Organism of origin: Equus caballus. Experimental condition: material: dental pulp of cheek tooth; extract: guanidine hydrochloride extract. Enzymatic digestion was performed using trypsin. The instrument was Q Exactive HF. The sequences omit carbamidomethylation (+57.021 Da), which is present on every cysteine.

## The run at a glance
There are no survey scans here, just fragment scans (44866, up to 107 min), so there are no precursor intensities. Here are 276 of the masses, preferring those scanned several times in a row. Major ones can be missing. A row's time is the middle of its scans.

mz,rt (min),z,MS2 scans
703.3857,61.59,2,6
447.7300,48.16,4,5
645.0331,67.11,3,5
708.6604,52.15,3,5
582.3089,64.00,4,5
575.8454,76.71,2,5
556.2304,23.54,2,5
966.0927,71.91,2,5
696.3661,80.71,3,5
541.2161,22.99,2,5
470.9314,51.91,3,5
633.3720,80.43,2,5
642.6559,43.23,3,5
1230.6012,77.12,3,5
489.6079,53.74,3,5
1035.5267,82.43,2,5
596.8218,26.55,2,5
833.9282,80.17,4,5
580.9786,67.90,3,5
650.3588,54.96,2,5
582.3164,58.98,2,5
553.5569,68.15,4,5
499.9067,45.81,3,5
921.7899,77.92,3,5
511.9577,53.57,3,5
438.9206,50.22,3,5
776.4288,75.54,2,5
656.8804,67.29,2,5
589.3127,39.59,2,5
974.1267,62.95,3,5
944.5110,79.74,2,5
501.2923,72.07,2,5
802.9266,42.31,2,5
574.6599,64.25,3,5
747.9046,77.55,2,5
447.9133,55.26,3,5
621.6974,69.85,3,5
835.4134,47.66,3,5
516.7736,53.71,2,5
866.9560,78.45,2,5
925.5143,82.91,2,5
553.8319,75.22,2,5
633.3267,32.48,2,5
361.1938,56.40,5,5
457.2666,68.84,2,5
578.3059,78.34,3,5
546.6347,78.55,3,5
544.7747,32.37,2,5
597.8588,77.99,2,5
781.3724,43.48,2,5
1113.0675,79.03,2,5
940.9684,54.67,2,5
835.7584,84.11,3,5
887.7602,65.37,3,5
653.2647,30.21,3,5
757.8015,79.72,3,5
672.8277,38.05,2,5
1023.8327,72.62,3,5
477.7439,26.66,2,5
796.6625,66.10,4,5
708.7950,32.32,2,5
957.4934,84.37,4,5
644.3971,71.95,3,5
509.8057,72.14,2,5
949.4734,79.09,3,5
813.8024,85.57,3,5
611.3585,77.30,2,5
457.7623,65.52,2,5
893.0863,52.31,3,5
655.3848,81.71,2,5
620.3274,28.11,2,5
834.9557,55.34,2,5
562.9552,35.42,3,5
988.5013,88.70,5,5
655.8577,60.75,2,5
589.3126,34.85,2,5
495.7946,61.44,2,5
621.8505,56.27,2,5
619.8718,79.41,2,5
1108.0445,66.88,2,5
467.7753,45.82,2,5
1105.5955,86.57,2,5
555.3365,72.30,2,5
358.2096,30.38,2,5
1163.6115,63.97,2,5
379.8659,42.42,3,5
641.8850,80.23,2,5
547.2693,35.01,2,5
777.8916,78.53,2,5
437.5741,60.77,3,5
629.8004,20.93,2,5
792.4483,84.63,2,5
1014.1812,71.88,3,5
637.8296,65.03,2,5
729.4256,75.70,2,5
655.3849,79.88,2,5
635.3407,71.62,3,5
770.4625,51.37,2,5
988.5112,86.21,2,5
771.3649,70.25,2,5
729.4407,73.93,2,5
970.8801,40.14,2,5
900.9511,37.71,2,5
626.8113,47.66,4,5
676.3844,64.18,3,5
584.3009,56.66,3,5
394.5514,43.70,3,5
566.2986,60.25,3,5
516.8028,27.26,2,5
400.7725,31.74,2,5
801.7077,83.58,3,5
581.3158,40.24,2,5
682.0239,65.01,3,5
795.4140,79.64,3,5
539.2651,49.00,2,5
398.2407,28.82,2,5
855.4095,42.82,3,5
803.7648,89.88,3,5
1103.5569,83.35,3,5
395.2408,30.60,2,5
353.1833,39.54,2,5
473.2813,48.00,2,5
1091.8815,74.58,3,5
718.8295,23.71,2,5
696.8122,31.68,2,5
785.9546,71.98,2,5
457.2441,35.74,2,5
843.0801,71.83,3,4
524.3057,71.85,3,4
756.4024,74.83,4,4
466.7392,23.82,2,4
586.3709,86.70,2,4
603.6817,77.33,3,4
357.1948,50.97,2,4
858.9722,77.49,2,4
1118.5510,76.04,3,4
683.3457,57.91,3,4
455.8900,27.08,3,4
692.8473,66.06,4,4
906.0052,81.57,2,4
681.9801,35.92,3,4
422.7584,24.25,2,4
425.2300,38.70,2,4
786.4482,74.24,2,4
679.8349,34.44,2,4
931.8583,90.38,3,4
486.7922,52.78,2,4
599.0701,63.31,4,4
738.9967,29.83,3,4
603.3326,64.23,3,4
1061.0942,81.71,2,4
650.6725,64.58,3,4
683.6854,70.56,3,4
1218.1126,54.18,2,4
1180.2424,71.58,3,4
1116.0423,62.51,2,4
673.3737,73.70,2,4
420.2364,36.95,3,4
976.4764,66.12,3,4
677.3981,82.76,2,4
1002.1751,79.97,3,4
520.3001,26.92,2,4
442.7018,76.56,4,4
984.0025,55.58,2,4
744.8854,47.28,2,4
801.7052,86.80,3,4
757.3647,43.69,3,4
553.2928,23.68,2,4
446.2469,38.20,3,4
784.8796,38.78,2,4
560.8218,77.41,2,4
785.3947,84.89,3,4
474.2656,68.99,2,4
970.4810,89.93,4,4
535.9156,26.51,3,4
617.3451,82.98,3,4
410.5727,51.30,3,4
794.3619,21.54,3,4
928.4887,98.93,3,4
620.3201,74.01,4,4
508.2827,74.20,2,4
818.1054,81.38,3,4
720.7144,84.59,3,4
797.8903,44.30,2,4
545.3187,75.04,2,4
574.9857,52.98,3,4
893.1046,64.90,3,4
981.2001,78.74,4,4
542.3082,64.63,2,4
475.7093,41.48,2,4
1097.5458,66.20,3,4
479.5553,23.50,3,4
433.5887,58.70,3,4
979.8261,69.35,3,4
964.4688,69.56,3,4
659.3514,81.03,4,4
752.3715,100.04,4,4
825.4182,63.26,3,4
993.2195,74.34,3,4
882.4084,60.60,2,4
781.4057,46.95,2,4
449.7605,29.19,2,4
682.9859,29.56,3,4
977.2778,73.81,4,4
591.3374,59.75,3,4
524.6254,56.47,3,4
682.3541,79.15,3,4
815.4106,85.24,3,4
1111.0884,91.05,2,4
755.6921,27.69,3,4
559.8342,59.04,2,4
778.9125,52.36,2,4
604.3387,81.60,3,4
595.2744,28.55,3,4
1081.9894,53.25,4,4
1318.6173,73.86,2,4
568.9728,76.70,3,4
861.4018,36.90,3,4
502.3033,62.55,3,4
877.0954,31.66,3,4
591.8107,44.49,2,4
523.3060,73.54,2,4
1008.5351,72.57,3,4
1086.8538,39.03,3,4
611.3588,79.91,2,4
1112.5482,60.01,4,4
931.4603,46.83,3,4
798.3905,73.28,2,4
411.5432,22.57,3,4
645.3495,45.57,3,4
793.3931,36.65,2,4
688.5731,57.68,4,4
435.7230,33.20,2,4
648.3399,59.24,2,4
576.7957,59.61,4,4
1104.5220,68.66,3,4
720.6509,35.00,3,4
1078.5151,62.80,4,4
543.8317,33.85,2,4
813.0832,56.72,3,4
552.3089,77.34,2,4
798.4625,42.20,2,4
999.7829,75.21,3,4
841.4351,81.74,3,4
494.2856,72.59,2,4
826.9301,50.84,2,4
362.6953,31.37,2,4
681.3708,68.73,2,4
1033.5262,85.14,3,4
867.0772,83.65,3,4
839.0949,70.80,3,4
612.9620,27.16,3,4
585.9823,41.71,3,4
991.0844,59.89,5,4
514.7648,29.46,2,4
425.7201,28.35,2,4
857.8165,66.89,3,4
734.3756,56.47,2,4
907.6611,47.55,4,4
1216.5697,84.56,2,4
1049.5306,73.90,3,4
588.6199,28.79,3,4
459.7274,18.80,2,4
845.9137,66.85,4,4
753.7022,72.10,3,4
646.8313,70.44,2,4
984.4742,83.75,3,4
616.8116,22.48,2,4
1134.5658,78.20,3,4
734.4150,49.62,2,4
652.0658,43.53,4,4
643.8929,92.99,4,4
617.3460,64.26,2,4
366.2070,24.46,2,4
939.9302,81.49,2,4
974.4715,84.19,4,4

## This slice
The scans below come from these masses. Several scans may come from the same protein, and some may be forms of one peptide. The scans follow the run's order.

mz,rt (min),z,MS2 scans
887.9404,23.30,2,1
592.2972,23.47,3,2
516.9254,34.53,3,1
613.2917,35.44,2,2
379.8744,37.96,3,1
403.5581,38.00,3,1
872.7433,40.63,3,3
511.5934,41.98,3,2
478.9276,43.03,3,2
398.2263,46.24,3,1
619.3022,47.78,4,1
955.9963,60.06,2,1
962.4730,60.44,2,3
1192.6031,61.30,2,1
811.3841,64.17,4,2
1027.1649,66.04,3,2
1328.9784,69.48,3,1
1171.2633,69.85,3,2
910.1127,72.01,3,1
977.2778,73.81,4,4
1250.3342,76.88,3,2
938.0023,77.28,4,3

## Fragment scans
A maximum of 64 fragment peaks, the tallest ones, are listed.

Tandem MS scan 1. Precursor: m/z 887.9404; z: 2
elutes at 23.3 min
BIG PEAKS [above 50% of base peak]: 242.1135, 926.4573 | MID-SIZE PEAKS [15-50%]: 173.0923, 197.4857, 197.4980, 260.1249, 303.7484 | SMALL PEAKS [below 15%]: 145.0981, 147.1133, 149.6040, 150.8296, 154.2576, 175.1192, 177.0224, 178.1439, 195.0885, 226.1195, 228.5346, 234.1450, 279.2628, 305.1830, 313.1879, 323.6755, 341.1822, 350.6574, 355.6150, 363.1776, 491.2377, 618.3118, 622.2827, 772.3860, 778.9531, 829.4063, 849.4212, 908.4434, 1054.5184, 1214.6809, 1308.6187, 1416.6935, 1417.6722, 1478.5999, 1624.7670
Marked peaks: 147.11 = y1 | 234.15 = y2 | 305.18 = y3 | 618.31 = y6 | 772.39 = y8 | 829.41 = y9 | 926.46 = y10 | 1054.52 = y12 | 1416.69 = y15 | 173.09 = b2 | 260.12 = b3 | 849.42 = b9 | 908.44 = y10-H2O | 242.11 = b3-H2O | 341.18 = b4-H2O | 145.10 = a2 | 195.09 = int(HG) | 226.12 = int(PQ) | 363.18 = int(PQH) | 491.24 = int(PQHGA)
Potential peptides: {"TASVPQHGAPGPGPTDASK": "very strong, 99%"}
From: Filamin A (FLNA, F7BH02)

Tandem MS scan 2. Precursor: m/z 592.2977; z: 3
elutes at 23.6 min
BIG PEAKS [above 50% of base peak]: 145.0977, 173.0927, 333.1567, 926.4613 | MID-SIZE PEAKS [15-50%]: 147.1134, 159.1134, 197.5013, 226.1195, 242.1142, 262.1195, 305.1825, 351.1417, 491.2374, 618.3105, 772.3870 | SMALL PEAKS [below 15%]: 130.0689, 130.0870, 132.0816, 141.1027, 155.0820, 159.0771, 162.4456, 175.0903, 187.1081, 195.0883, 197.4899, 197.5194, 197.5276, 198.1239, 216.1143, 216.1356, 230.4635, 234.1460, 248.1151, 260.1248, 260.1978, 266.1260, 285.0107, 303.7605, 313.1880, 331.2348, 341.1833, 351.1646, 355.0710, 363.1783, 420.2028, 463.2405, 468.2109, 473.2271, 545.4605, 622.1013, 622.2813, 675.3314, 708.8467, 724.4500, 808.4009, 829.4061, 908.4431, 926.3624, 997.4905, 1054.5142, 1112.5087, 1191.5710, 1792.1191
Same neutral mass as scan 1, in a different charge state and at about the same time. Recurring here: that scan's y1, y2, y3, y6, y8, y9, y10 and y12.
Marked peaks: 147.11 = y1 | 234.15 = y2 | 305.18 = y3 | 420.20 = y4 | 618.31 = y6 | 675.33 = y7 | 772.39 = y8 | 829.41 = y9 | 926.46 = y10 | 997.49 = y11 | 1054.51 = y12 | 1191.57 = y13 | 708.85 = y15 2+ | 173.09 = b2 | 260.12 = b3 | 130.09 = y1-NH3 | 216.14 = y2-H2O | 908.44 = y10-H2O | 155.08 = b2-H2O | 242.11 = b3-H2O | 341.18 = b4-H2O | 145.10 = a2 | 159.08 = int(AS) | 159.11 = int(SV-CO) | 187.11 = int(SV) | 195.09 = int(HG) | 198.12 = int(PQ-CO) | 226.12 = int(PQ) | 266.13 = int(QH) | 363.18 = int(PQH) | 468.21 = int(PGPTD) | 491.24 = int(PQHGA)
Potential peptides: {"TASVPQHGAPGPGPTDASK": "very strong, 99%"}
From: Filamin A (FLNA, F7BH02)

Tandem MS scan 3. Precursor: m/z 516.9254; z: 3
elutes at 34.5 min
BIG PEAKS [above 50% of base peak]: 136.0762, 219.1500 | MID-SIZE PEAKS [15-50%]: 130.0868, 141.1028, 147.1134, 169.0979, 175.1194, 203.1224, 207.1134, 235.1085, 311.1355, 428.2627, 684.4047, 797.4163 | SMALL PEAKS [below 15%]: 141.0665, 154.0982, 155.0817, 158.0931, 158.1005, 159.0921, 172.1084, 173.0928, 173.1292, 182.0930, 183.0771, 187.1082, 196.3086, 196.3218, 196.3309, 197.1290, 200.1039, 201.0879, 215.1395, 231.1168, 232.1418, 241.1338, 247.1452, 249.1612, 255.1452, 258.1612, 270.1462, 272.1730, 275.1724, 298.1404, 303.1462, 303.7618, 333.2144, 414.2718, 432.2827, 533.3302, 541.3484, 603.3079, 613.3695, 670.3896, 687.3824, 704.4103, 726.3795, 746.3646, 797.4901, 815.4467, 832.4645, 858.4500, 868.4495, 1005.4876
Marked peaks: 147.11 = y1 | 333.21 = y3 | 432.28 = y4 | 533.33 = y5 | 670.39 = y6 | 858.45 = y8 | 1005.49 = y9 | 247.15 = b2 | 130.09 = y1-NH3 | 414.27 = y4-H2O | 258.16 = y5-H2O 2+ | 219.15 = a2 | 298.14 = int(PAE)
Potential peptides: {"FVPAEM(+15.99)GMHTVSVK": "strong, 95%", "FVPAEMGM(+15.99)HTVSVK": "very weak, 5%"}
The peaks do not settle the modification site.
From: Filamin A (FLNA, F7BH02)
Likely interfering peptide: QAQYLGVPR (2+), giving 175.12 = y1 | 200.10 = b2 | 272.17 = y2 | 428.26 = y4 | 541.35 = y5 | 704.41 = y6 | 832.46 = y7

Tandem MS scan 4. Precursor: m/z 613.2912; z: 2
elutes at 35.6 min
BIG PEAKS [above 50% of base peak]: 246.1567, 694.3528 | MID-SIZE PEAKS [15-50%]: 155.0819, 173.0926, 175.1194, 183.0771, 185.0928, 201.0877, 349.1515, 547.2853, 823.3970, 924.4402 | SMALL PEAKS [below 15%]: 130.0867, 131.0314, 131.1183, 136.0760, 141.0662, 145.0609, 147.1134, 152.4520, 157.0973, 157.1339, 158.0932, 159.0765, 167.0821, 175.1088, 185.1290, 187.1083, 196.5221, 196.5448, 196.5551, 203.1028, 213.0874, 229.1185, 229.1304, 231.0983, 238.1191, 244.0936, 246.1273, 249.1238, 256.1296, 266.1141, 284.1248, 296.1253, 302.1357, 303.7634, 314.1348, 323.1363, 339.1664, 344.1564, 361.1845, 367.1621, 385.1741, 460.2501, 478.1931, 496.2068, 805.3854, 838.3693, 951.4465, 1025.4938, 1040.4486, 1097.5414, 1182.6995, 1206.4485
Marked peaks: 175.12 = y1 | 246.16 = y2 | 361.18 = y3 | 460.25 = y4 | 547.29 = y5 | 694.35 = y6 | 823.40 = y7 | 924.44 = y8 | 1025.49 = y9 | 201.09 = b2 | 302.14 = b3 | 158.09 = y1-NH3 | 229.13 = y2-NH3 | 344.16 = y3-NH3 | 339.17 = y6-NH3 2+ | 805.39 = y7-H2O | 183.08 = b2-H2O | 284.12 = b3-H2O | 385.17 = b4-H2O | 173.09 = a2 | 175.11 = int(TT-CO) | 185.09 = int(TT-H2O) | 187.11 = int(SV) | 203.10 = int(TT) | 213.09 = int(TE-H2O) | 231.10 = int(TE)
Potential peptides: {"EATTEFSVDAR": "very strong, 99%"}
From: Filamin A (FLNA, F7BH02)

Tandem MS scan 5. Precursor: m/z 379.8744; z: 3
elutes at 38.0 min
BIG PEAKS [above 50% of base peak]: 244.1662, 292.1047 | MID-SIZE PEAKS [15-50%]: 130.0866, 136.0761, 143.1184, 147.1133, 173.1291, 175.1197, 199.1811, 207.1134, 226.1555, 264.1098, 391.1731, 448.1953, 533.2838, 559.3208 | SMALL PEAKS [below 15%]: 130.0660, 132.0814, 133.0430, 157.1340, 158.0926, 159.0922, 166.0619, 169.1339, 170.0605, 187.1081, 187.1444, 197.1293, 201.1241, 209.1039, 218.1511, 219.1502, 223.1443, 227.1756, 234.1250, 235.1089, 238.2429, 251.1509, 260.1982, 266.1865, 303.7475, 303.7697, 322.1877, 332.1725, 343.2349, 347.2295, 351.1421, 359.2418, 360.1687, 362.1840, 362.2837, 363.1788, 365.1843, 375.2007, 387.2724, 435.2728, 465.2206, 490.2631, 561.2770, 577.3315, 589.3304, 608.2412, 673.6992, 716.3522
Marked peaks: 147.11 = y1 | 244.17 = y2 | 343.23 = y3 | 577.33 = y5 | 292.10 = b3 | 391.17 = b4 | 448.20 = b5 | 561.28 = b6 | 130.09 = y1-NH3 | 226.16 = y2-H2O | 559.32 = y5-H2O | 264.11 = a3 | 363.18 = a4 | 533.28 = a6 | 169.13 = int(VP-CO) | 173.13 = int(IS-CO) | 197.13 = int(VP) | 201.12 = int(IS) | 207.11 = int(SF-CO) | 235.11 = int(SF)
Potential peptides: {"N(-17.03)GHVGISFVPK": "moderate, 70%", "something unlisted": "very weak, 30%"}
From: Filamin A (FLNA, F7BH02), if the peptide is right

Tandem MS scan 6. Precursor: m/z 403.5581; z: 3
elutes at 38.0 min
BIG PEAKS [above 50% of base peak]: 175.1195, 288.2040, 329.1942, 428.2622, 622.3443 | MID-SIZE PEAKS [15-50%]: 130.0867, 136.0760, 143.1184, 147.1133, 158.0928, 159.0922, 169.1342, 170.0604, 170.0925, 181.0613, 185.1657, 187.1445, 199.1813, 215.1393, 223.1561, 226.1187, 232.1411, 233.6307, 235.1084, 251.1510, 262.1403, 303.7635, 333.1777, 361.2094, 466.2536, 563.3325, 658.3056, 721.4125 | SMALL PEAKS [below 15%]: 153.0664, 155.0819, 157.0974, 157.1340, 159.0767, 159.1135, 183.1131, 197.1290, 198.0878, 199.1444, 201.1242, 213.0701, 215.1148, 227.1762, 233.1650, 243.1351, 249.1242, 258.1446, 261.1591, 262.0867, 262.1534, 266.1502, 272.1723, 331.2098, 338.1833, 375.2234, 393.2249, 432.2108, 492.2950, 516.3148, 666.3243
Marked peaks: 175.12 = y1 | 272.17 = y2 | 329.19 = y3 | 466.25 = y4 | 233.63 = y4 2+ | 622.34 = y6 | 721.41 = y7 | 361.21 = y7 2+ | 262.09 = b2 | 158.09 = y1-NH3 | 198.09 = b2-CH4SO | 393.22 = int(VGVH)
Potential peptides: {"NM(+15.99)LLVGVHGPR": "very strong, 99%"}
From: Filamin A (FLNA, F7BH02)

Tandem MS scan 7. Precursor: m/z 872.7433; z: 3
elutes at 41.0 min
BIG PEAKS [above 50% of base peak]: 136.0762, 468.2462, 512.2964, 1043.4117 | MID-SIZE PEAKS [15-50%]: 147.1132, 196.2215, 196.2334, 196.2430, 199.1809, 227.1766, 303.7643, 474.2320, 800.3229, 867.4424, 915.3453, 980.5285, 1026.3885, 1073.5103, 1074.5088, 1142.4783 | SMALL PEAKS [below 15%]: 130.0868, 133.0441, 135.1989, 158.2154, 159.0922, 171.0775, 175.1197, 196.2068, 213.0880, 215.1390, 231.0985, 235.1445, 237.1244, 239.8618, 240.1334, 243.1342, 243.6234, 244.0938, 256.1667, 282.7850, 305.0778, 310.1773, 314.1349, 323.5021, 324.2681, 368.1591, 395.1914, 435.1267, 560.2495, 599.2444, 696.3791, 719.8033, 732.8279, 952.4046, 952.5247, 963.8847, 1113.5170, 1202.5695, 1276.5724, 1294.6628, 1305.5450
Marked peaks: 147.11 = y1 | 310.18 = y2 | 468.25 = y4 | 800.32 = y7 | 915.35 = y8 | 1043.41 = y9 | 1142.48 = y10 | 1305.55 = y11 | 512.30 = b5 | 696.38 = b7 | 867.44 = b9 | 980.53 = b10 | 130.09 = y1-NH3 | 1026.39 = y9-NH3 | 952.40 = y17-NH3 2+ | 213.09 = int(TE-H2O) | 215.14 = int(LT) | 231.10 = int(TE) | 244.09 = int(QD) | 133.04 = imm. C(cam) | 136.08 = imm. Y
Potential peptides: {"ARVANPSGNLTETYVQDCGDGTYK": "very strong, 99%"}
From: Filamin A (FLNA, F7BH02)

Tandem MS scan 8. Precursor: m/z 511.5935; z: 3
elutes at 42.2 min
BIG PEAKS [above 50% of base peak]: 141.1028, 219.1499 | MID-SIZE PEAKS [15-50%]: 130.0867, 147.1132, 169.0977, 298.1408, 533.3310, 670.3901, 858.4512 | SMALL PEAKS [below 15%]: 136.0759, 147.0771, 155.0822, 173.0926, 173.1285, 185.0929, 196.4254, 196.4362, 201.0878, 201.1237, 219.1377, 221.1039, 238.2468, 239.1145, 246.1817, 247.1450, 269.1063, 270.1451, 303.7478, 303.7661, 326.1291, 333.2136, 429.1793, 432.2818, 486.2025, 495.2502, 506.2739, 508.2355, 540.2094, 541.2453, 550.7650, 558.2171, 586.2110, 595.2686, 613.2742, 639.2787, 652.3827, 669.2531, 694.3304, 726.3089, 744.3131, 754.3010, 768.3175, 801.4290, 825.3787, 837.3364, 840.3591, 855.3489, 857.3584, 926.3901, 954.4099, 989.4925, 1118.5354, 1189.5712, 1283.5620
Compared with scan 3, the neutral mass is about 16.00 Da lighter. The peaks in common include that scan's b2, y1, y3, y4, y5, y6 and y8. Shifted by that mass: scan 3's y9 to 989.49.
Marked peaks: 147.11 = y1 | 246.18 = y2 | 333.21 = y3 | 432.28 = y4 | 533.33 = y5 | 670.39 = y6 | 801.43 = y7 | 858.45 = y8 | 989.49 = y9 | 495.25 = y9 2+ | 1118.54 = y10 | 1189.57 = y11 | 247.15 = b2 | 130.09 = y1-NH3 | 652.38 = y6-H2O | 550.77 = y10-H2O 2+ | 219.15 = a2 | 141.10 = int(PA-CO) | 169.10 = int(PA) | 173.09 = int(AE-CO) | 173.13 = int(TV-CO) | 201.09 = int(AE) | 201.12 = int(TV) | 221.10 = int(HT-H2O) | 239.11 = int(HT) | 269.11 = int(MH) | 298.14 = int(PAE) | 326.13 = int(GMH) | 429.18 = int(PAEM) | 486.20 = int(PAEMG)
Potential peptides: {"FVPAEMGMHTVSVK": "very strong, 99%"}
From: Filamin A (FLNA, F7BH02)

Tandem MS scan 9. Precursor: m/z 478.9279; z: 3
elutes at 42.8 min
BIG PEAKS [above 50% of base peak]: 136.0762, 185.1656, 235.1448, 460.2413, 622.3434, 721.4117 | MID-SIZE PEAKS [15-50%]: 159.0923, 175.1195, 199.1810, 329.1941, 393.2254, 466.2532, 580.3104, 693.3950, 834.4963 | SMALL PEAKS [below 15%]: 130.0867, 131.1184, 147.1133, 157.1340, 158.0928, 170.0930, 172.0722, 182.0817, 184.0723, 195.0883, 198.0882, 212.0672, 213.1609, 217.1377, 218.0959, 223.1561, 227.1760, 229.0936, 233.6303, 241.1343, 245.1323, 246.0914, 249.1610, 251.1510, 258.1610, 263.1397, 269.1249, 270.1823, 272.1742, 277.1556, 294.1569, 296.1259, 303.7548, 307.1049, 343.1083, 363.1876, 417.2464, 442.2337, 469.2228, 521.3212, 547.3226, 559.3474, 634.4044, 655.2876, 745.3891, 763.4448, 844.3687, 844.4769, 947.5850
Compared with scan 6, this peptide measures about 226.11 Da heavier. The peaks in common include scan 6's y1, y2, y3, y4, y4 2+, y6 and y7.
Marked peaks: 175.12 = y1 | 272.17 = y2 | 329.19 = y3 | 466.25 = y4 | 233.63 = y4 2+ | 622.34 = y6 | 721.41 = y7 | 834.50 = y8 | 947.59 = y9 | 158.09 = y1-NH3 | 270.18 = int(LVG) | 294.16 = int(GVH) | 393.23 = int(VGVH)
Potential peptides: {"AGNNMLLVGVHGPR": "very strong, 99%"}
From: Filamin A (FLNA, F7BH02)

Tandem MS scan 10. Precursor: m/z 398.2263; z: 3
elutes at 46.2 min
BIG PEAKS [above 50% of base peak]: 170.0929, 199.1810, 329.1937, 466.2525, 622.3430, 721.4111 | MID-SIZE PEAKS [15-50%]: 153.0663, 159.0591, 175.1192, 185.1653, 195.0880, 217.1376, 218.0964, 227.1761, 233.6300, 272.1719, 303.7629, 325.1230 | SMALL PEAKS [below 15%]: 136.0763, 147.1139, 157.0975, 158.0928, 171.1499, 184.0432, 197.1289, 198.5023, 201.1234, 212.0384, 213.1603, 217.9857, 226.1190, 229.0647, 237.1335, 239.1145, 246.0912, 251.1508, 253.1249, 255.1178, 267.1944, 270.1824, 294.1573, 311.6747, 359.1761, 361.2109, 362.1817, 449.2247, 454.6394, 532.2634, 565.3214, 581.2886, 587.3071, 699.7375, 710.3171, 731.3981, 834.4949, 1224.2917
Compared with scan 6, the neutral mass is about 16.00 Da lighter. Shared peaks include scan 6's y1, y2, y3, y4, y4 2+, y6, y7 and y7 2+. Shifted by that mass: scan 6's b2 to 246.09.
Marked peaks: 175.12 = y1 | 272.17 = y2 | 329.19 = y3 | 466.25 = y4 | 233.63 = y4 2+ | 565.32 = y5 | 622.34 = y6 | 311.67 = y6 2+ | 721.41 = y7 | 361.21 = y7 2+ | 834.49 = y8 | 246.09 = b2 | 359.18 = b3 | 158.09 = y1-NH3 | 449.22 = y4-NH3 | 229.06 = b2-NH3 | 218.10 = a2 | 157.10 = int(VG) | 185.17 = int(LV-CO) | 195.09 = int(HG) | 199.18 = int(LL-CO) | 213.16 = int(LV) | 227.18 = int(LL) | 237.13 = int(VH) | 270.18 = int(LVG) | 294.16 = int(GVH)
Potential peptides: {"NMLLVGVHGPR": "very strong, 99%"}
From: Filamin A (FLNA, F7BH02)

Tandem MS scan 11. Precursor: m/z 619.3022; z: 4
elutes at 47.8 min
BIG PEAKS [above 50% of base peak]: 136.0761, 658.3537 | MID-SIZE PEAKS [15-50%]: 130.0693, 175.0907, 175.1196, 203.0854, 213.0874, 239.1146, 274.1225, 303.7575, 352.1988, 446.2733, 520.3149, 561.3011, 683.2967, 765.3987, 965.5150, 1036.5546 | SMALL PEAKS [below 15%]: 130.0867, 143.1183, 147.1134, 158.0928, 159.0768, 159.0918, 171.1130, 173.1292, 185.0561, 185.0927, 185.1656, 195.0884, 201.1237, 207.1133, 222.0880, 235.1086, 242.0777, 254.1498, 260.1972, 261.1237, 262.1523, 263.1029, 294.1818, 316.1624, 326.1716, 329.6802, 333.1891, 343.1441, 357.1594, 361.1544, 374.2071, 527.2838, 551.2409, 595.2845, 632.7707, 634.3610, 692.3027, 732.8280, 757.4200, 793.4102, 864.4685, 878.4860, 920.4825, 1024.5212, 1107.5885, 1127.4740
Marked peaks: 175.12 = y1 | 333.19 = y3 | 446.27 = y4 | 561.30 = y5 | 658.35 = y6 | 329.68 = y6 2+ | 757.42 = y7 | 920.48 = y8 | 239.11 = b2 | 352.20 = b3 | 595.28 = b5 | 692.30 = b12 2+ | 158.09 = y1-NH3 | 316.16 = y3-NH3 | 551.24 = b10-H2O 2+ | 632.77 = b11-H2O 2+ | 683.30 = b12-H2O 2+ | 732.83 = b13-H2O 2+ | 143.12 = int(VA-CO) | 159.08 = int(GT) | 171.11 = int(VA) | 173.13 = int(TV-CO) | 185.09 = int(PD-CO) | 201.12 = int(TV) | 207.11 = int(AY-CO) | 213.09 = int(PD) | 235.11 = int(AY) | 326.17 = int(PDL) | 136.08 = imm. Y
Potential peptides: {"THIQDNHDGTYTVAYVPDLTGR isolated at M+1": "very strong, 98%"}
From: Filamin A (FLNA, F7BH02)

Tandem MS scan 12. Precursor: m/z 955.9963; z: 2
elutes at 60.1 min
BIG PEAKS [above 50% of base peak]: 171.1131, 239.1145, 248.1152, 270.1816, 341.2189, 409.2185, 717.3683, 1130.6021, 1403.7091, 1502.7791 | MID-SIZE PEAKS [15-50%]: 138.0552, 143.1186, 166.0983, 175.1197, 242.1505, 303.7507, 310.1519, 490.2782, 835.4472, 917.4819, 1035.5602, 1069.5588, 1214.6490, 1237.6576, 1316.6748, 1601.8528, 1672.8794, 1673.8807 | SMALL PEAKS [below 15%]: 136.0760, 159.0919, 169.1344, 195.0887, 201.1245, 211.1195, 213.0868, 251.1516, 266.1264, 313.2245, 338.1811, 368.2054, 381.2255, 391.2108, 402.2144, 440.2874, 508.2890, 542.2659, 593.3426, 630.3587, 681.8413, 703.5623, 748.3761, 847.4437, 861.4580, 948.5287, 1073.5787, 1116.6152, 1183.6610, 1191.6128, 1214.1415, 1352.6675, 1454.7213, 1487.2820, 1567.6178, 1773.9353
Marked peaks: 175.12 = y1 | 717.37 = y6 | 917.48 = y8 | 1073.58 = y10 | 1130.60 = y11 | 1316.67 = y12 | 1403.71 = y13 | 1502.78 = y14 | 1601.85 = y15 | 1672.88 = y16 | 1773.94 = y17 | 239.11 = b2 | 310.15 = b3 | 409.22 = b4 | 508.29 = b5 | 402.21 = y3-NH3 | 391.21 = b4-H2O | 490.28 = b5-H2O | 211.12 = a2 | 381.23 = a4 | 143.12 = int(AV-CO) | 171.11 = int(AV) | 201.12 = int(SI) | 270.18 = int(AVV) | 159.09 = imm. W | 1673.88 = y16 13C
Potential peptides: {"HTAVVSWGGVSIPNSPFR": "very strong, 99%"}
From: Filamin A (FLNA, F7BH02)

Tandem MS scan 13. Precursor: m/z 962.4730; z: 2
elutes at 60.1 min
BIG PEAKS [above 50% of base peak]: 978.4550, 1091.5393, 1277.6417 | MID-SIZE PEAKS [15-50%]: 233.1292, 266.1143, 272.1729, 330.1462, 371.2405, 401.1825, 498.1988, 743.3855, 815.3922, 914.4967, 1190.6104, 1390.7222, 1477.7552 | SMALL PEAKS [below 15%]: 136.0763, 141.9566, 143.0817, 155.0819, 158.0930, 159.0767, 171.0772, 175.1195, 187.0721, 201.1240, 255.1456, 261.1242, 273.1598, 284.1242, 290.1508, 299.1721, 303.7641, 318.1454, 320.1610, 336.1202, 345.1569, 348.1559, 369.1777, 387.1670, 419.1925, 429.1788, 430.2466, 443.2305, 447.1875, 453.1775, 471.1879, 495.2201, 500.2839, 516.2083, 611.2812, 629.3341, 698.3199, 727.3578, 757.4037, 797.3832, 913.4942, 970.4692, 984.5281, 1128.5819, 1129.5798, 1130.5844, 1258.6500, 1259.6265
Marked peaks: 175.12 = y1 | 272.17 = y2 | 371.24 = y3 | 500.28 = y4 | 815.39 = y7 | 978.46 = y8 | 1091.54 = y9 | 1190.61 = y10 | 1277.64 = y11 | 1390.72 = y12 | 1477.76 = y13 | 187.07 = b2 | 284.12 = b3 | 447.19 = b4 | 158.09 = y1-NH3 | 255.15 = y2-NH3 | 797.38 = y7-H2O | 1259.63 = y11-H2O | 266.11 = b3-H2O | 429.18 = b4-H2O | 516.21 = b5-H2O | 159.08 = a2 | 419.19 = a4 | 155.08 = int(GP) | 201.12 = int(SI) | 233.13 = int(PY-CO) | 261.12 = int(PY) | 318.15 = int(GPY) | 330.15 = int(PYS-H2O) | 348.16 = int(PYS) | 136.08 = imm. Y
Potential peptides: {"EGPYSISVLYGEEEVPR": "very strong, 99%"}
From: Filamin A (FLNA, F7BH02)

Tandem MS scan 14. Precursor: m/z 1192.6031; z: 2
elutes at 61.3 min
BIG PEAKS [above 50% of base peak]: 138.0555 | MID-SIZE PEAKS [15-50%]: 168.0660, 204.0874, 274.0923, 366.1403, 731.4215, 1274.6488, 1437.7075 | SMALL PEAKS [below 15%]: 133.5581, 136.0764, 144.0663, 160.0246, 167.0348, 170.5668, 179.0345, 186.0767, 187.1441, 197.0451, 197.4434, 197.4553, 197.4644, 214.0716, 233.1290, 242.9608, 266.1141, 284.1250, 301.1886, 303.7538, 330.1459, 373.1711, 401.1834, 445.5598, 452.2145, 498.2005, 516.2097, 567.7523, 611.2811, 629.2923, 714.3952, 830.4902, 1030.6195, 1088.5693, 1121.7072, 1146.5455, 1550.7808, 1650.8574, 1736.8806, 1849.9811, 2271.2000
Marked peaks: 731.42 = y6 | 830.49 = y7 | 1088.57 = y9 | 1274.65 = y11 | 1437.71 = y12 | 1550.78 = y13 | 1736.88 = y15 | 1849.98 = y16 | 284.13 = b3 | 714.40 = y6-NH3 | 266.11 = b3-H2O | 516.21 = b5-H2O | 629.29 = b6-H2O | 136.08 = imm. Y
Potential peptides: {"EGPYSISVLYGEEEVPRSPFK isolated at M+1": "strong, 90%"}
From: Filamin A (FLNA, F7BH02)

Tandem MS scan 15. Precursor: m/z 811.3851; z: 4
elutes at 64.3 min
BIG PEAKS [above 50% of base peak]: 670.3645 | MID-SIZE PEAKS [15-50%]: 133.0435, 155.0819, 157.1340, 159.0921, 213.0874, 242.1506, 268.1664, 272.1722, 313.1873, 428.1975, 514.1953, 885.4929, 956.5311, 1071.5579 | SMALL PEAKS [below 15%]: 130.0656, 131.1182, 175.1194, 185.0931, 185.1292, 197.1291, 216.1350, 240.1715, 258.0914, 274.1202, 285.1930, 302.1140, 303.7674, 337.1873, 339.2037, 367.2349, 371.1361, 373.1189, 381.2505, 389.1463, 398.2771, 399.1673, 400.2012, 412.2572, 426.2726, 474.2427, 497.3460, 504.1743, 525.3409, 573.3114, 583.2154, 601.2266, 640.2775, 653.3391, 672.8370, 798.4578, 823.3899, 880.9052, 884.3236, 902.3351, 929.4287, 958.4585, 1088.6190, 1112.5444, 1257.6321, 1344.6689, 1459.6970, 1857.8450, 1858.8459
Marked peaks: 175.12 = y1 | 474.24 = y4 | 573.31 = y5 | 670.36 = y6 | 798.46 = y7 | 885.49 = y8 | 956.53 = y9 | 1071.56 = y10 | 1257.63 = y11 | 1344.67 = y12 | 672.84 = y12 2+ | 1459.70 = y13 | 823.39 = y14 2+ | 880.91 = y15 2+ | 1857.85 = y16 | 929.43 = y16 2+ | 185.13 = b2 | 242.15 = b3 | 313.19 = b4 | 426.27 = b5 | 525.34 = b6 | 1112.54 = b12 | 653.34 = y6-NH3 | 157.13 = a2 | 285.19 = a4 | 398.28 = a5 | 497.35 = a6 | 155.08 = int(PG) | 185.09 = int(PD-CO) | 197.13 = int(PV) | 213.09 = int(PD) | 216.14 = int(SK) | 258.09 = int(CP) | 268.17 = int(PGL) | 274.12 = int(LC) | 302.11 = int(DW) | 339.20 = int(APGL) | 371.14 = int(WDS-H2O) | 373.12 = int(CPD) | 389.15 = int(WDS) | 399.17 = int(PDW) | 412.26 = int(SKPV) | 428.20 = int(PGLC) | 504.17 = int(DWDS) | 514.20 = int(PDWD) | 601.23 = int(PDWDS) | 640.28 = int(PGLCPD) | 133.04 = imm. C(cam) | 159.09 = imm. W | 1858.85 = y16 13C
Potential peptides: {"ALGALVDSCAPGLCPDWDSWDASKPVNNAR": "very strong, 99%"}
From: Filamin A (FLNA, F7BH02)

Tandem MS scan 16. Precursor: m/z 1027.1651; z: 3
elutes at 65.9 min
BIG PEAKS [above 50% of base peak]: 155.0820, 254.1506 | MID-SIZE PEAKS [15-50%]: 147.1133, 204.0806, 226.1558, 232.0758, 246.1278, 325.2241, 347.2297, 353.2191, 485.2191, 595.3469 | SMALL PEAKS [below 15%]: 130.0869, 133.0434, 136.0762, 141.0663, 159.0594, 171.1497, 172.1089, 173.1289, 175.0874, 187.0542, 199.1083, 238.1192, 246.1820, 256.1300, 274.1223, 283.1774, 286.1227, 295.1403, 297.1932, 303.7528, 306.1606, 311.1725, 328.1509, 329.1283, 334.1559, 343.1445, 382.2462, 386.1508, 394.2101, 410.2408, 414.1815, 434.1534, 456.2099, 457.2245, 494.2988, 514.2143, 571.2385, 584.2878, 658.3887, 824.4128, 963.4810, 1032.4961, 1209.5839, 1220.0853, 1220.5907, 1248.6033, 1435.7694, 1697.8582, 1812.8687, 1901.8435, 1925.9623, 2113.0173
Marked peaks: 147.11 = y1 | 246.18 = y2 | 347.23 = y3 | 494.30 = y4 | 595.35 = y5 | 824.41 = y7 | 1209.58 = y10 | 1435.77 = y12 | 1697.86 = y14 | 1812.87 = y15 | 1925.96 = y16 | 963.48 = y16 2+ | 1220.09 = y21 2+ | 1248.60 = y22 2+ | 232.08 = b2 | 329.13 = b3 | 386.15 = b4 | 485.22 = b5 | 584.29 = b6 | 130.09 = y1-NH3 | 133.04 = a1 | 204.08 = a2 | 457.22 = a5 | 238.12 = int(GPT-H2O) | 254.15 = int(PGV) | 256.13 = int(GPT) | 328.15 = int(PTE) | 353.22 = int(PGVV) | 410.24 = int(PGVVG) | 514.21 = int(PTEAD) | 1220.59 = y21 2+ 13C
Potential peptides: {"CAPGVVGPTEADIDFDIIRNDNDTFTVK": "very strong, 99%"}
From: Filamin A (FLNA, F7BH02)

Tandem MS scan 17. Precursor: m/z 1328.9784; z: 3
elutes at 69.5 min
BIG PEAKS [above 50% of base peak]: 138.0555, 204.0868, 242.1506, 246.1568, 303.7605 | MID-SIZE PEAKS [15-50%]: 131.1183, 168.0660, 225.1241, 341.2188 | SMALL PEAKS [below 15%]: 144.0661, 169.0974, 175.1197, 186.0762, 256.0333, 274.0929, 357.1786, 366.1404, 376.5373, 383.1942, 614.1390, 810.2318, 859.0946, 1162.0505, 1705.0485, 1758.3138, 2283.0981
Marked peaks: 175.12 = y1 | 246.16 = y2 | 242.15 = b2 | 341.22 = b3 | 225.12 = b2-NH3 | 169.10 = int(PA) | 357.18 = int(QVE) | 383.19 = int(PAVD)
Potential peptides: {"LQVEPAVDTSGIQCYGPGIEGQGVFREATTEFSVDAR isolated at M+1": "weak, 45%", "LQVEPAVDTSGIQCYGPGIEGQ(+0.98)GVFREATTEFSVDAR": "very weak, 5%", "LQVEPAVDTSGIQ(+0.98)CYGPGIEGQGVFREATTEFSVDAR": "very weak, 5%", "something unlisted": "weak, 45%"}
Deamidation and a 13C precursor both add about 1 Da.
From: Filamin A (FLNA, F7BH02), if the peptide is right

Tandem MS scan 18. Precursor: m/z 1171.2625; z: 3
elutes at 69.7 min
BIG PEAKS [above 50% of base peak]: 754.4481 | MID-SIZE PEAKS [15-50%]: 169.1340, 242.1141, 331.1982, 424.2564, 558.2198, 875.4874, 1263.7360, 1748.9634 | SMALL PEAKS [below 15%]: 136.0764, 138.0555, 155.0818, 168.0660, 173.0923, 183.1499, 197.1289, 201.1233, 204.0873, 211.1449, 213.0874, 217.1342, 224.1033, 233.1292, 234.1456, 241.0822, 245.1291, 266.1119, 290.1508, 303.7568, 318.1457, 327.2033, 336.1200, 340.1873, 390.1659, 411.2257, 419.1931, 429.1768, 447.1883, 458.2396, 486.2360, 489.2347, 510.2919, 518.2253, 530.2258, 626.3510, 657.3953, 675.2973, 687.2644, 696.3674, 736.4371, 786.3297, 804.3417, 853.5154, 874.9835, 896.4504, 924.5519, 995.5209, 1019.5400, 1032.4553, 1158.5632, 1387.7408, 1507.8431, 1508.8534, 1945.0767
Marked peaks: 234.15 = y2 | 331.20 = y3 | 657.40 = y6 | 754.45 = y7 | 853.52 = y8 | 924.55 = y9 | 1263.74 = y12 | 1507.84 = y14 | 1748.96 = y17 | 874.98 = y17 2+ | 1945.08 = y19 | 804.34 = b7 | 1032.46 = b9 | 736.44 = y7-H2O | 241.08 = b2-H2O | 558.22 = b5-H2O | 687.26 = b6-H2O | 786.33 = b7-H2O | 155.08 = int(GP) | 169.13 = int(VP-CO) | 183.15 = int(PL-CO) | 197.13 = int(VP) | 201.12 = int(VT) | 211.14 = int(PL) | 217.13 = int(PF-CO) | 224.10 = int(PGS-H2O) | 242.11 = int(PGS) | 245.13 = int(PF) | 318.15 = int(GPY) | 327.20 = int(PTK) | 336.12 = int(YDG) | 340.19 = int(PLE) | 390.17 = int(PYE) | 411.23 = int(PLEA) | 424.26 = int(PPTK) | 447.19 = int(EGPY) | 486.24 = int(PGSPF) | 489.23 = int(PYEV) | 510.29 = int(PLEAV) | 136.08 = imm. Y | 875.49 = y17 2+ 13C | 1508.85 = y14 13C
Potential peptides: {"EEGPYEVEVTYDGVPVPGSPFPLEAVPPTKPSK": "strong, 90%"}
From: Filamin A (FLNA, F7BH02)

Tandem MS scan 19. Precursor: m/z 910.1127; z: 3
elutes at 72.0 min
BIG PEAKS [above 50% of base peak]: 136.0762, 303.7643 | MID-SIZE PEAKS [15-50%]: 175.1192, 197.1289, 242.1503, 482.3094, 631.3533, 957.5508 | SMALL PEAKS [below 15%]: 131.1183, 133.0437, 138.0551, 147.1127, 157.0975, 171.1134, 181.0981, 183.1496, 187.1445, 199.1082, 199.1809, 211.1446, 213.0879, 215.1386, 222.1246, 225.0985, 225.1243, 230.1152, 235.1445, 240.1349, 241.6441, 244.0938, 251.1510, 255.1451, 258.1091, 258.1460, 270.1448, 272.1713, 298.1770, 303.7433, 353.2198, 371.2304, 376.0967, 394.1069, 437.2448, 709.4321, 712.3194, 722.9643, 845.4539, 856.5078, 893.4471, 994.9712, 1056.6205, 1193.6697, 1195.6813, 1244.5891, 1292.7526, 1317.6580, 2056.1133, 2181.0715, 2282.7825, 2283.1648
Marked peaks: 175.12 = y1 | 272.17 = y2 | 482.31 = y4 | 709.43 = y7 | 856.51 = y8 | 957.55 = y9 | 1056.62 = y10 | 1193.67 = y11 | 1292.75 = y12 | 255.15 = y2-NH3 | 133.04 = a1 | 136.08 = imm. Y
Potential peptides: {"CSYQPTMEGIHMVHVTFAGVPIPR isolated at M+1": "moderate, 80%", "CSYQ(+0.98)PTMEGIHMVHVTFAGVPIPR": "very weak, 10%"}
Deamidation and a 13C precursor both add about 1 Da.
From: Filamin A (FLNA, F7BH02)

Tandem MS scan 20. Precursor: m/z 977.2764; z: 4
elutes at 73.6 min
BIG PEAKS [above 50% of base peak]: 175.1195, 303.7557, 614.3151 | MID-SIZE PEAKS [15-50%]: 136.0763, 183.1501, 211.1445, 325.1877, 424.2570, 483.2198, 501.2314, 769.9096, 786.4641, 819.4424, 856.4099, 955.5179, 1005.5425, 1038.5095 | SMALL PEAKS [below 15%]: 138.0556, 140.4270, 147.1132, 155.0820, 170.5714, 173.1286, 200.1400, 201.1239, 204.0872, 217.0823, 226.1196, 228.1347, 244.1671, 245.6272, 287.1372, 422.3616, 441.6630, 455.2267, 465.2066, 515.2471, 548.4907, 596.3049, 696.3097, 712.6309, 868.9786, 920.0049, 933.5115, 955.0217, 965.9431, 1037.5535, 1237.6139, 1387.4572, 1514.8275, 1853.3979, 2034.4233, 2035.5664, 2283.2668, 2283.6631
Marked peaks: 175.12 = y1 | 786.46 = y6 | 769.91 = y13 2+ | 819.44 = y14 2+ | 868.98 = y15 2+ | 955.02 = y17 2+ | 1005.54 = y18 2+ | 501.23 = b6 | 614.32 = b7 | 1037.55 = b11 | 200.14 = y3-NH3 2+ | 226.12 = b3-H2O | 483.22 = b6-H2O | 596.30 = b7-H2O | 173.13 = int(LS-CO) | 183.15 = int(IP-CO) | 201.12 = int(LS) | 211.14 = int(IP) | 217.08 = int(SE) | 228.13 = int(IN) | 287.14 = int(GSAA) | 325.19 = int(PIN) | 424.26 = int(PINV) | 955.52 = y17 2+ 13C
Potential peptides: {"VGSAADIPINVSETDLSLLTATVVPPSGREEPCLLKR isolated at M+1": "strong, 85%", "something unlisted": "very weak, 15%"}
From: Filamin A (FLNA, F7BH02)

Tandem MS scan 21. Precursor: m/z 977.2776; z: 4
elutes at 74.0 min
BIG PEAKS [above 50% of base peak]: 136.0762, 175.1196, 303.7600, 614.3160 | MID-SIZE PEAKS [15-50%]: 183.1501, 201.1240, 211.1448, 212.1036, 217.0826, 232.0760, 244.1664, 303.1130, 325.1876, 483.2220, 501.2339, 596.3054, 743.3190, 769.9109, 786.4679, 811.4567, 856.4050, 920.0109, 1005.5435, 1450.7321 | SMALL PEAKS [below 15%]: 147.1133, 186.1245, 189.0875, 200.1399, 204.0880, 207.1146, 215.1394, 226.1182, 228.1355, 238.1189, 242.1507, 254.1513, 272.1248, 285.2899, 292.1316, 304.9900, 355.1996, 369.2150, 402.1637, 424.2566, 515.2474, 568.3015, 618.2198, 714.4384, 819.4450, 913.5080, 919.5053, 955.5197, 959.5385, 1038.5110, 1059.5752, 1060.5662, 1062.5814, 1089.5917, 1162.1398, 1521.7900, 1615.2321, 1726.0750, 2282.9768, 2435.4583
Marked peaks: 175.12 = y1 | 786.47 = y6 | 769.91 = y13 2+ | 819.45 = y14 2+ | 919.51 = y16 2+ | 1005.54 = y18 2+ | 1162.14 = y21 2+ | 501.23 = b6 | 614.32 = b7 | 200.14 = y3-NH3 2+ | 1521.79 = y13-NH3 | 226.12 = b3-H2O | 483.22 = b6-H2O | 596.31 = b7-H2O | 325.19 = int(PIN) | 424.26 = int(PINV) | 920.01 = y16 2+ 13C
Potential peptides: {"VGSAADIPINVSETDLSLLTATVVPPSGREEPCLLKR isolated at M+1": "strong, 85%", "something unlisted": "very weak, 15%"}
From: Filamin A (FLNA, F7BH02)

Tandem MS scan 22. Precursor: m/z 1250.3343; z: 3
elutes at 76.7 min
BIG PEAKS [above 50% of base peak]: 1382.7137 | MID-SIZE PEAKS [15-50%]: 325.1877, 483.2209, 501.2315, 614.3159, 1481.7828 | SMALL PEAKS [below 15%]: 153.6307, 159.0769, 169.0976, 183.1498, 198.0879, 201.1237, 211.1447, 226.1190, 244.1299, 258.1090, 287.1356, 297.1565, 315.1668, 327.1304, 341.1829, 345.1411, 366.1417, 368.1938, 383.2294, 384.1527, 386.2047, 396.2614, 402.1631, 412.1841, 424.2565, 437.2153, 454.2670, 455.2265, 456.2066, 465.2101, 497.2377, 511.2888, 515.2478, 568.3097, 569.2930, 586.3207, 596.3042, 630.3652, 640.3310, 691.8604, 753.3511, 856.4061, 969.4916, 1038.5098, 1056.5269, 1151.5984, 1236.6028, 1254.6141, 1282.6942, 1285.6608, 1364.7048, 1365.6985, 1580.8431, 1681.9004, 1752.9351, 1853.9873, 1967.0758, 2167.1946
Marked peaks: 630.37 = y5 | 1285.66 = y11 | 1382.71 = y12 | 691.86 = y12 2+ | 1481.78 = y13 | 1580.84 = y14 | 1681.90 = y15 | 1752.94 = y16 | 1853.99 = y17 | 1967.08 = y18 | 2167.19 = y20 | 244.13 = b3 | 315.17 = b4 | 386.20 = b5 | 501.23 = b6 | 614.32 = b7 | 1364.70 = y12-H2O | 1365.70 = y12-NH3 | 226.12 = b3-H2O | 297.16 = b4-H2O | 368.19 = b5-H2O | 483.22 = b6-H2O | 596.30 = b7-H2O | 586.32 = a7 | 159.08 = int(SA) | 183.15 = int(IP-CO) | 201.12 = int(LS) | 211.14 = int(IP) | 258.11 = int(AAD) | 287.14 = int(GSAA) | 325.19 = int(PIN) | 345.14 = int(SAAD) | 424.26 = int(PINV) | 511.29 = int(PINVS) | 640.33 = int(PINVSE)
Potential peptides: {"VGSAADIPINVSETDLSLLTATVVPPSGREEPCLLK": "strong, 90%"}
From: Filamin A (FLNA, F7BH02)

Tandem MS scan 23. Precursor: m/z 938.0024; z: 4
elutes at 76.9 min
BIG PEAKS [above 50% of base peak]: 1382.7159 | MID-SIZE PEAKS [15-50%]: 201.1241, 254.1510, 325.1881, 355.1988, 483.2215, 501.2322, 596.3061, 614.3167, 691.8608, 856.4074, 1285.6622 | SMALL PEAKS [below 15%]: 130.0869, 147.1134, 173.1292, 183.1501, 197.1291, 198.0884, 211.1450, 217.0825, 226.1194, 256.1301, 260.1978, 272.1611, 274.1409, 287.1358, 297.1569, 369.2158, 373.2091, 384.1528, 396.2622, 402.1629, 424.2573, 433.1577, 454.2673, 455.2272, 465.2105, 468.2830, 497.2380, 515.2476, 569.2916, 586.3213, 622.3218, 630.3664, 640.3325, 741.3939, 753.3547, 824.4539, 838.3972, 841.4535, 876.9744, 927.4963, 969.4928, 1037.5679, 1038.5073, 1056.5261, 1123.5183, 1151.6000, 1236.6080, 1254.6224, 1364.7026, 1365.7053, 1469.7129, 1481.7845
Same neutral mass as scan 22, at another charge and at about the same time. The peaks in common include scan 22's b6, b7, y5, y11, y12, y12 2+ and y13.
Marked peaks: 147.11 = y1 | 260.20 = y2 | 630.37 = y5 | 1285.66 = y11 | 1382.72 = y12 | 691.86 = y12 2+ | 1481.78 = y13 | 741.39 = y13 2+ | 841.45 = y15 2+ | 876.97 = y16 2+ | 927.50 = y17 2+ | 501.23 = b6 | 614.32 = b7 | 824.45 = b9 | 1037.57 = b11 | 1469.71 = b15 | 130.09 = y1-NH3 | 1364.70 = y12-H2O | 226.12 = b3-H2O | 297.16 = b4-H2O | 483.22 = b6-H2O | 596.31 = b7-H2O | 1236.61 = b13-NH3 | 586.32 = a7 | 173.13 = int(LS-CO) | 183.15 = int(IP-CO) | 197.13 = int(VP) | 201.12 = int(LS) | 211.15 = int(IP) | 217.08 = int(SE) | 254.15 = int(ATV-H2O) | 256.13 = int(TAT-H2O) | 272.16 = int(ATV) | 274.14 = int(TAT) | 287.14 = int(GSAA) | 325.19 = int(PIN) | 373.21 = int(TATV) | 424.26 = int(PINV) | 433.16 = int(SETD) | 640.33 = int(PINVSE) | 1365.71 = y12-H2O 13C
Potential peptides: {"VGSAADIPINVSETDLSLLTATVVPPSGREEPCLLK": "strong, 90%"}
From: Filamin A (FLNA, F7BH02)

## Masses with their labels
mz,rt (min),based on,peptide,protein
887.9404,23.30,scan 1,TASVPQHGAPGPGPTDASK,FLNA
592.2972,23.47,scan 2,TASVPQHGAPGPGPTDASK,FLNA
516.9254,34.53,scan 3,FVPAEM(+15.99)GMHTVSVK (site uncertain),FLNA
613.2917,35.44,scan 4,EATTEFSVDAR,FLNA
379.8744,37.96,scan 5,N(-17.03)GHVGISFVPK (uncertain),"FLNA, if the peptide is right"
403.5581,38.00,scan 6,NM(+15.99)LLVGVHGPR,FLNA
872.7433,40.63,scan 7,ARVANPSGNLTETYVQDCGDGTYK,FLNA
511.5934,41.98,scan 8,FVPAEMGMHTVSVK,FLNA
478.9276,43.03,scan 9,AGNNMLLVGVHGPR,FLNA
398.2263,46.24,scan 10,NMLLVGVHGPR,FLNA
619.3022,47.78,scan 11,THIQDNHDGTYTVAYVPDLTGR isolated at M+1,FLNA
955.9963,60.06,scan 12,HTAVVSWGGVSIPNSPFR,FLNA
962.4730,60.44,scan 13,EGPYSISVLYGEEEVPR,FLNA
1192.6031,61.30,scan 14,EGPYSISVLYGEEEVPRSPFK isolated at M+1,FLNA
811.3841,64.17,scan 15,ALGALVDSCAPGLCPDWDSWDASKPVNNAR,FLNA
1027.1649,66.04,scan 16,CAPGVVGPTEADIDFDIIRNDNDTFTVK,FLNA
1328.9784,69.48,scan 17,LQVEPAVDTSGIQCYGPGIEGQGVFREATTEFSVDAR isolated at M+1 (only a guess),"FLNA, if the peptide is right"
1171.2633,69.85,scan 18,EEGPYEVEVTYDGVPVPGSPFPLEAVPPTKPSK,FLNA
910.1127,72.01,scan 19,CSYQPTMEGIHMVHVTFAGVPIPR isolated at M+1 (uncertain),FLNA
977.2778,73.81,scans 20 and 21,VGSAADIPINVSETDLSLLTATVVPPSGREEPCLLKR isolated at M+1,FLNA
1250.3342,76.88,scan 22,VGSAADIPINVSETDLSLLTATVVPPSGREEPCLLK,FLNA
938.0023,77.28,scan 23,VGSAADIPINVSETDLSLLTATVVPPSGREEPCLLK,FLNA

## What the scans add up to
- Scans 1, 2, 3, 4, 6, 7, 8, 9, 10, 11, 12, 13, 14, 15, 16, 18, 19, 20, 21, 22 and 23: 16 peptides of Filamin A (FLNA, F7BH02). These scans cover residues 197-226, 444-467, 743-760, 810-837, 1037-1069, 1273-1283, 1295-1318, 1516-1536, 1594-1615, 1965-2001, 2202-2215, 2541-2559 and 2585-2598 of its 2647 residues. Scans 5 and 17 may belong here too.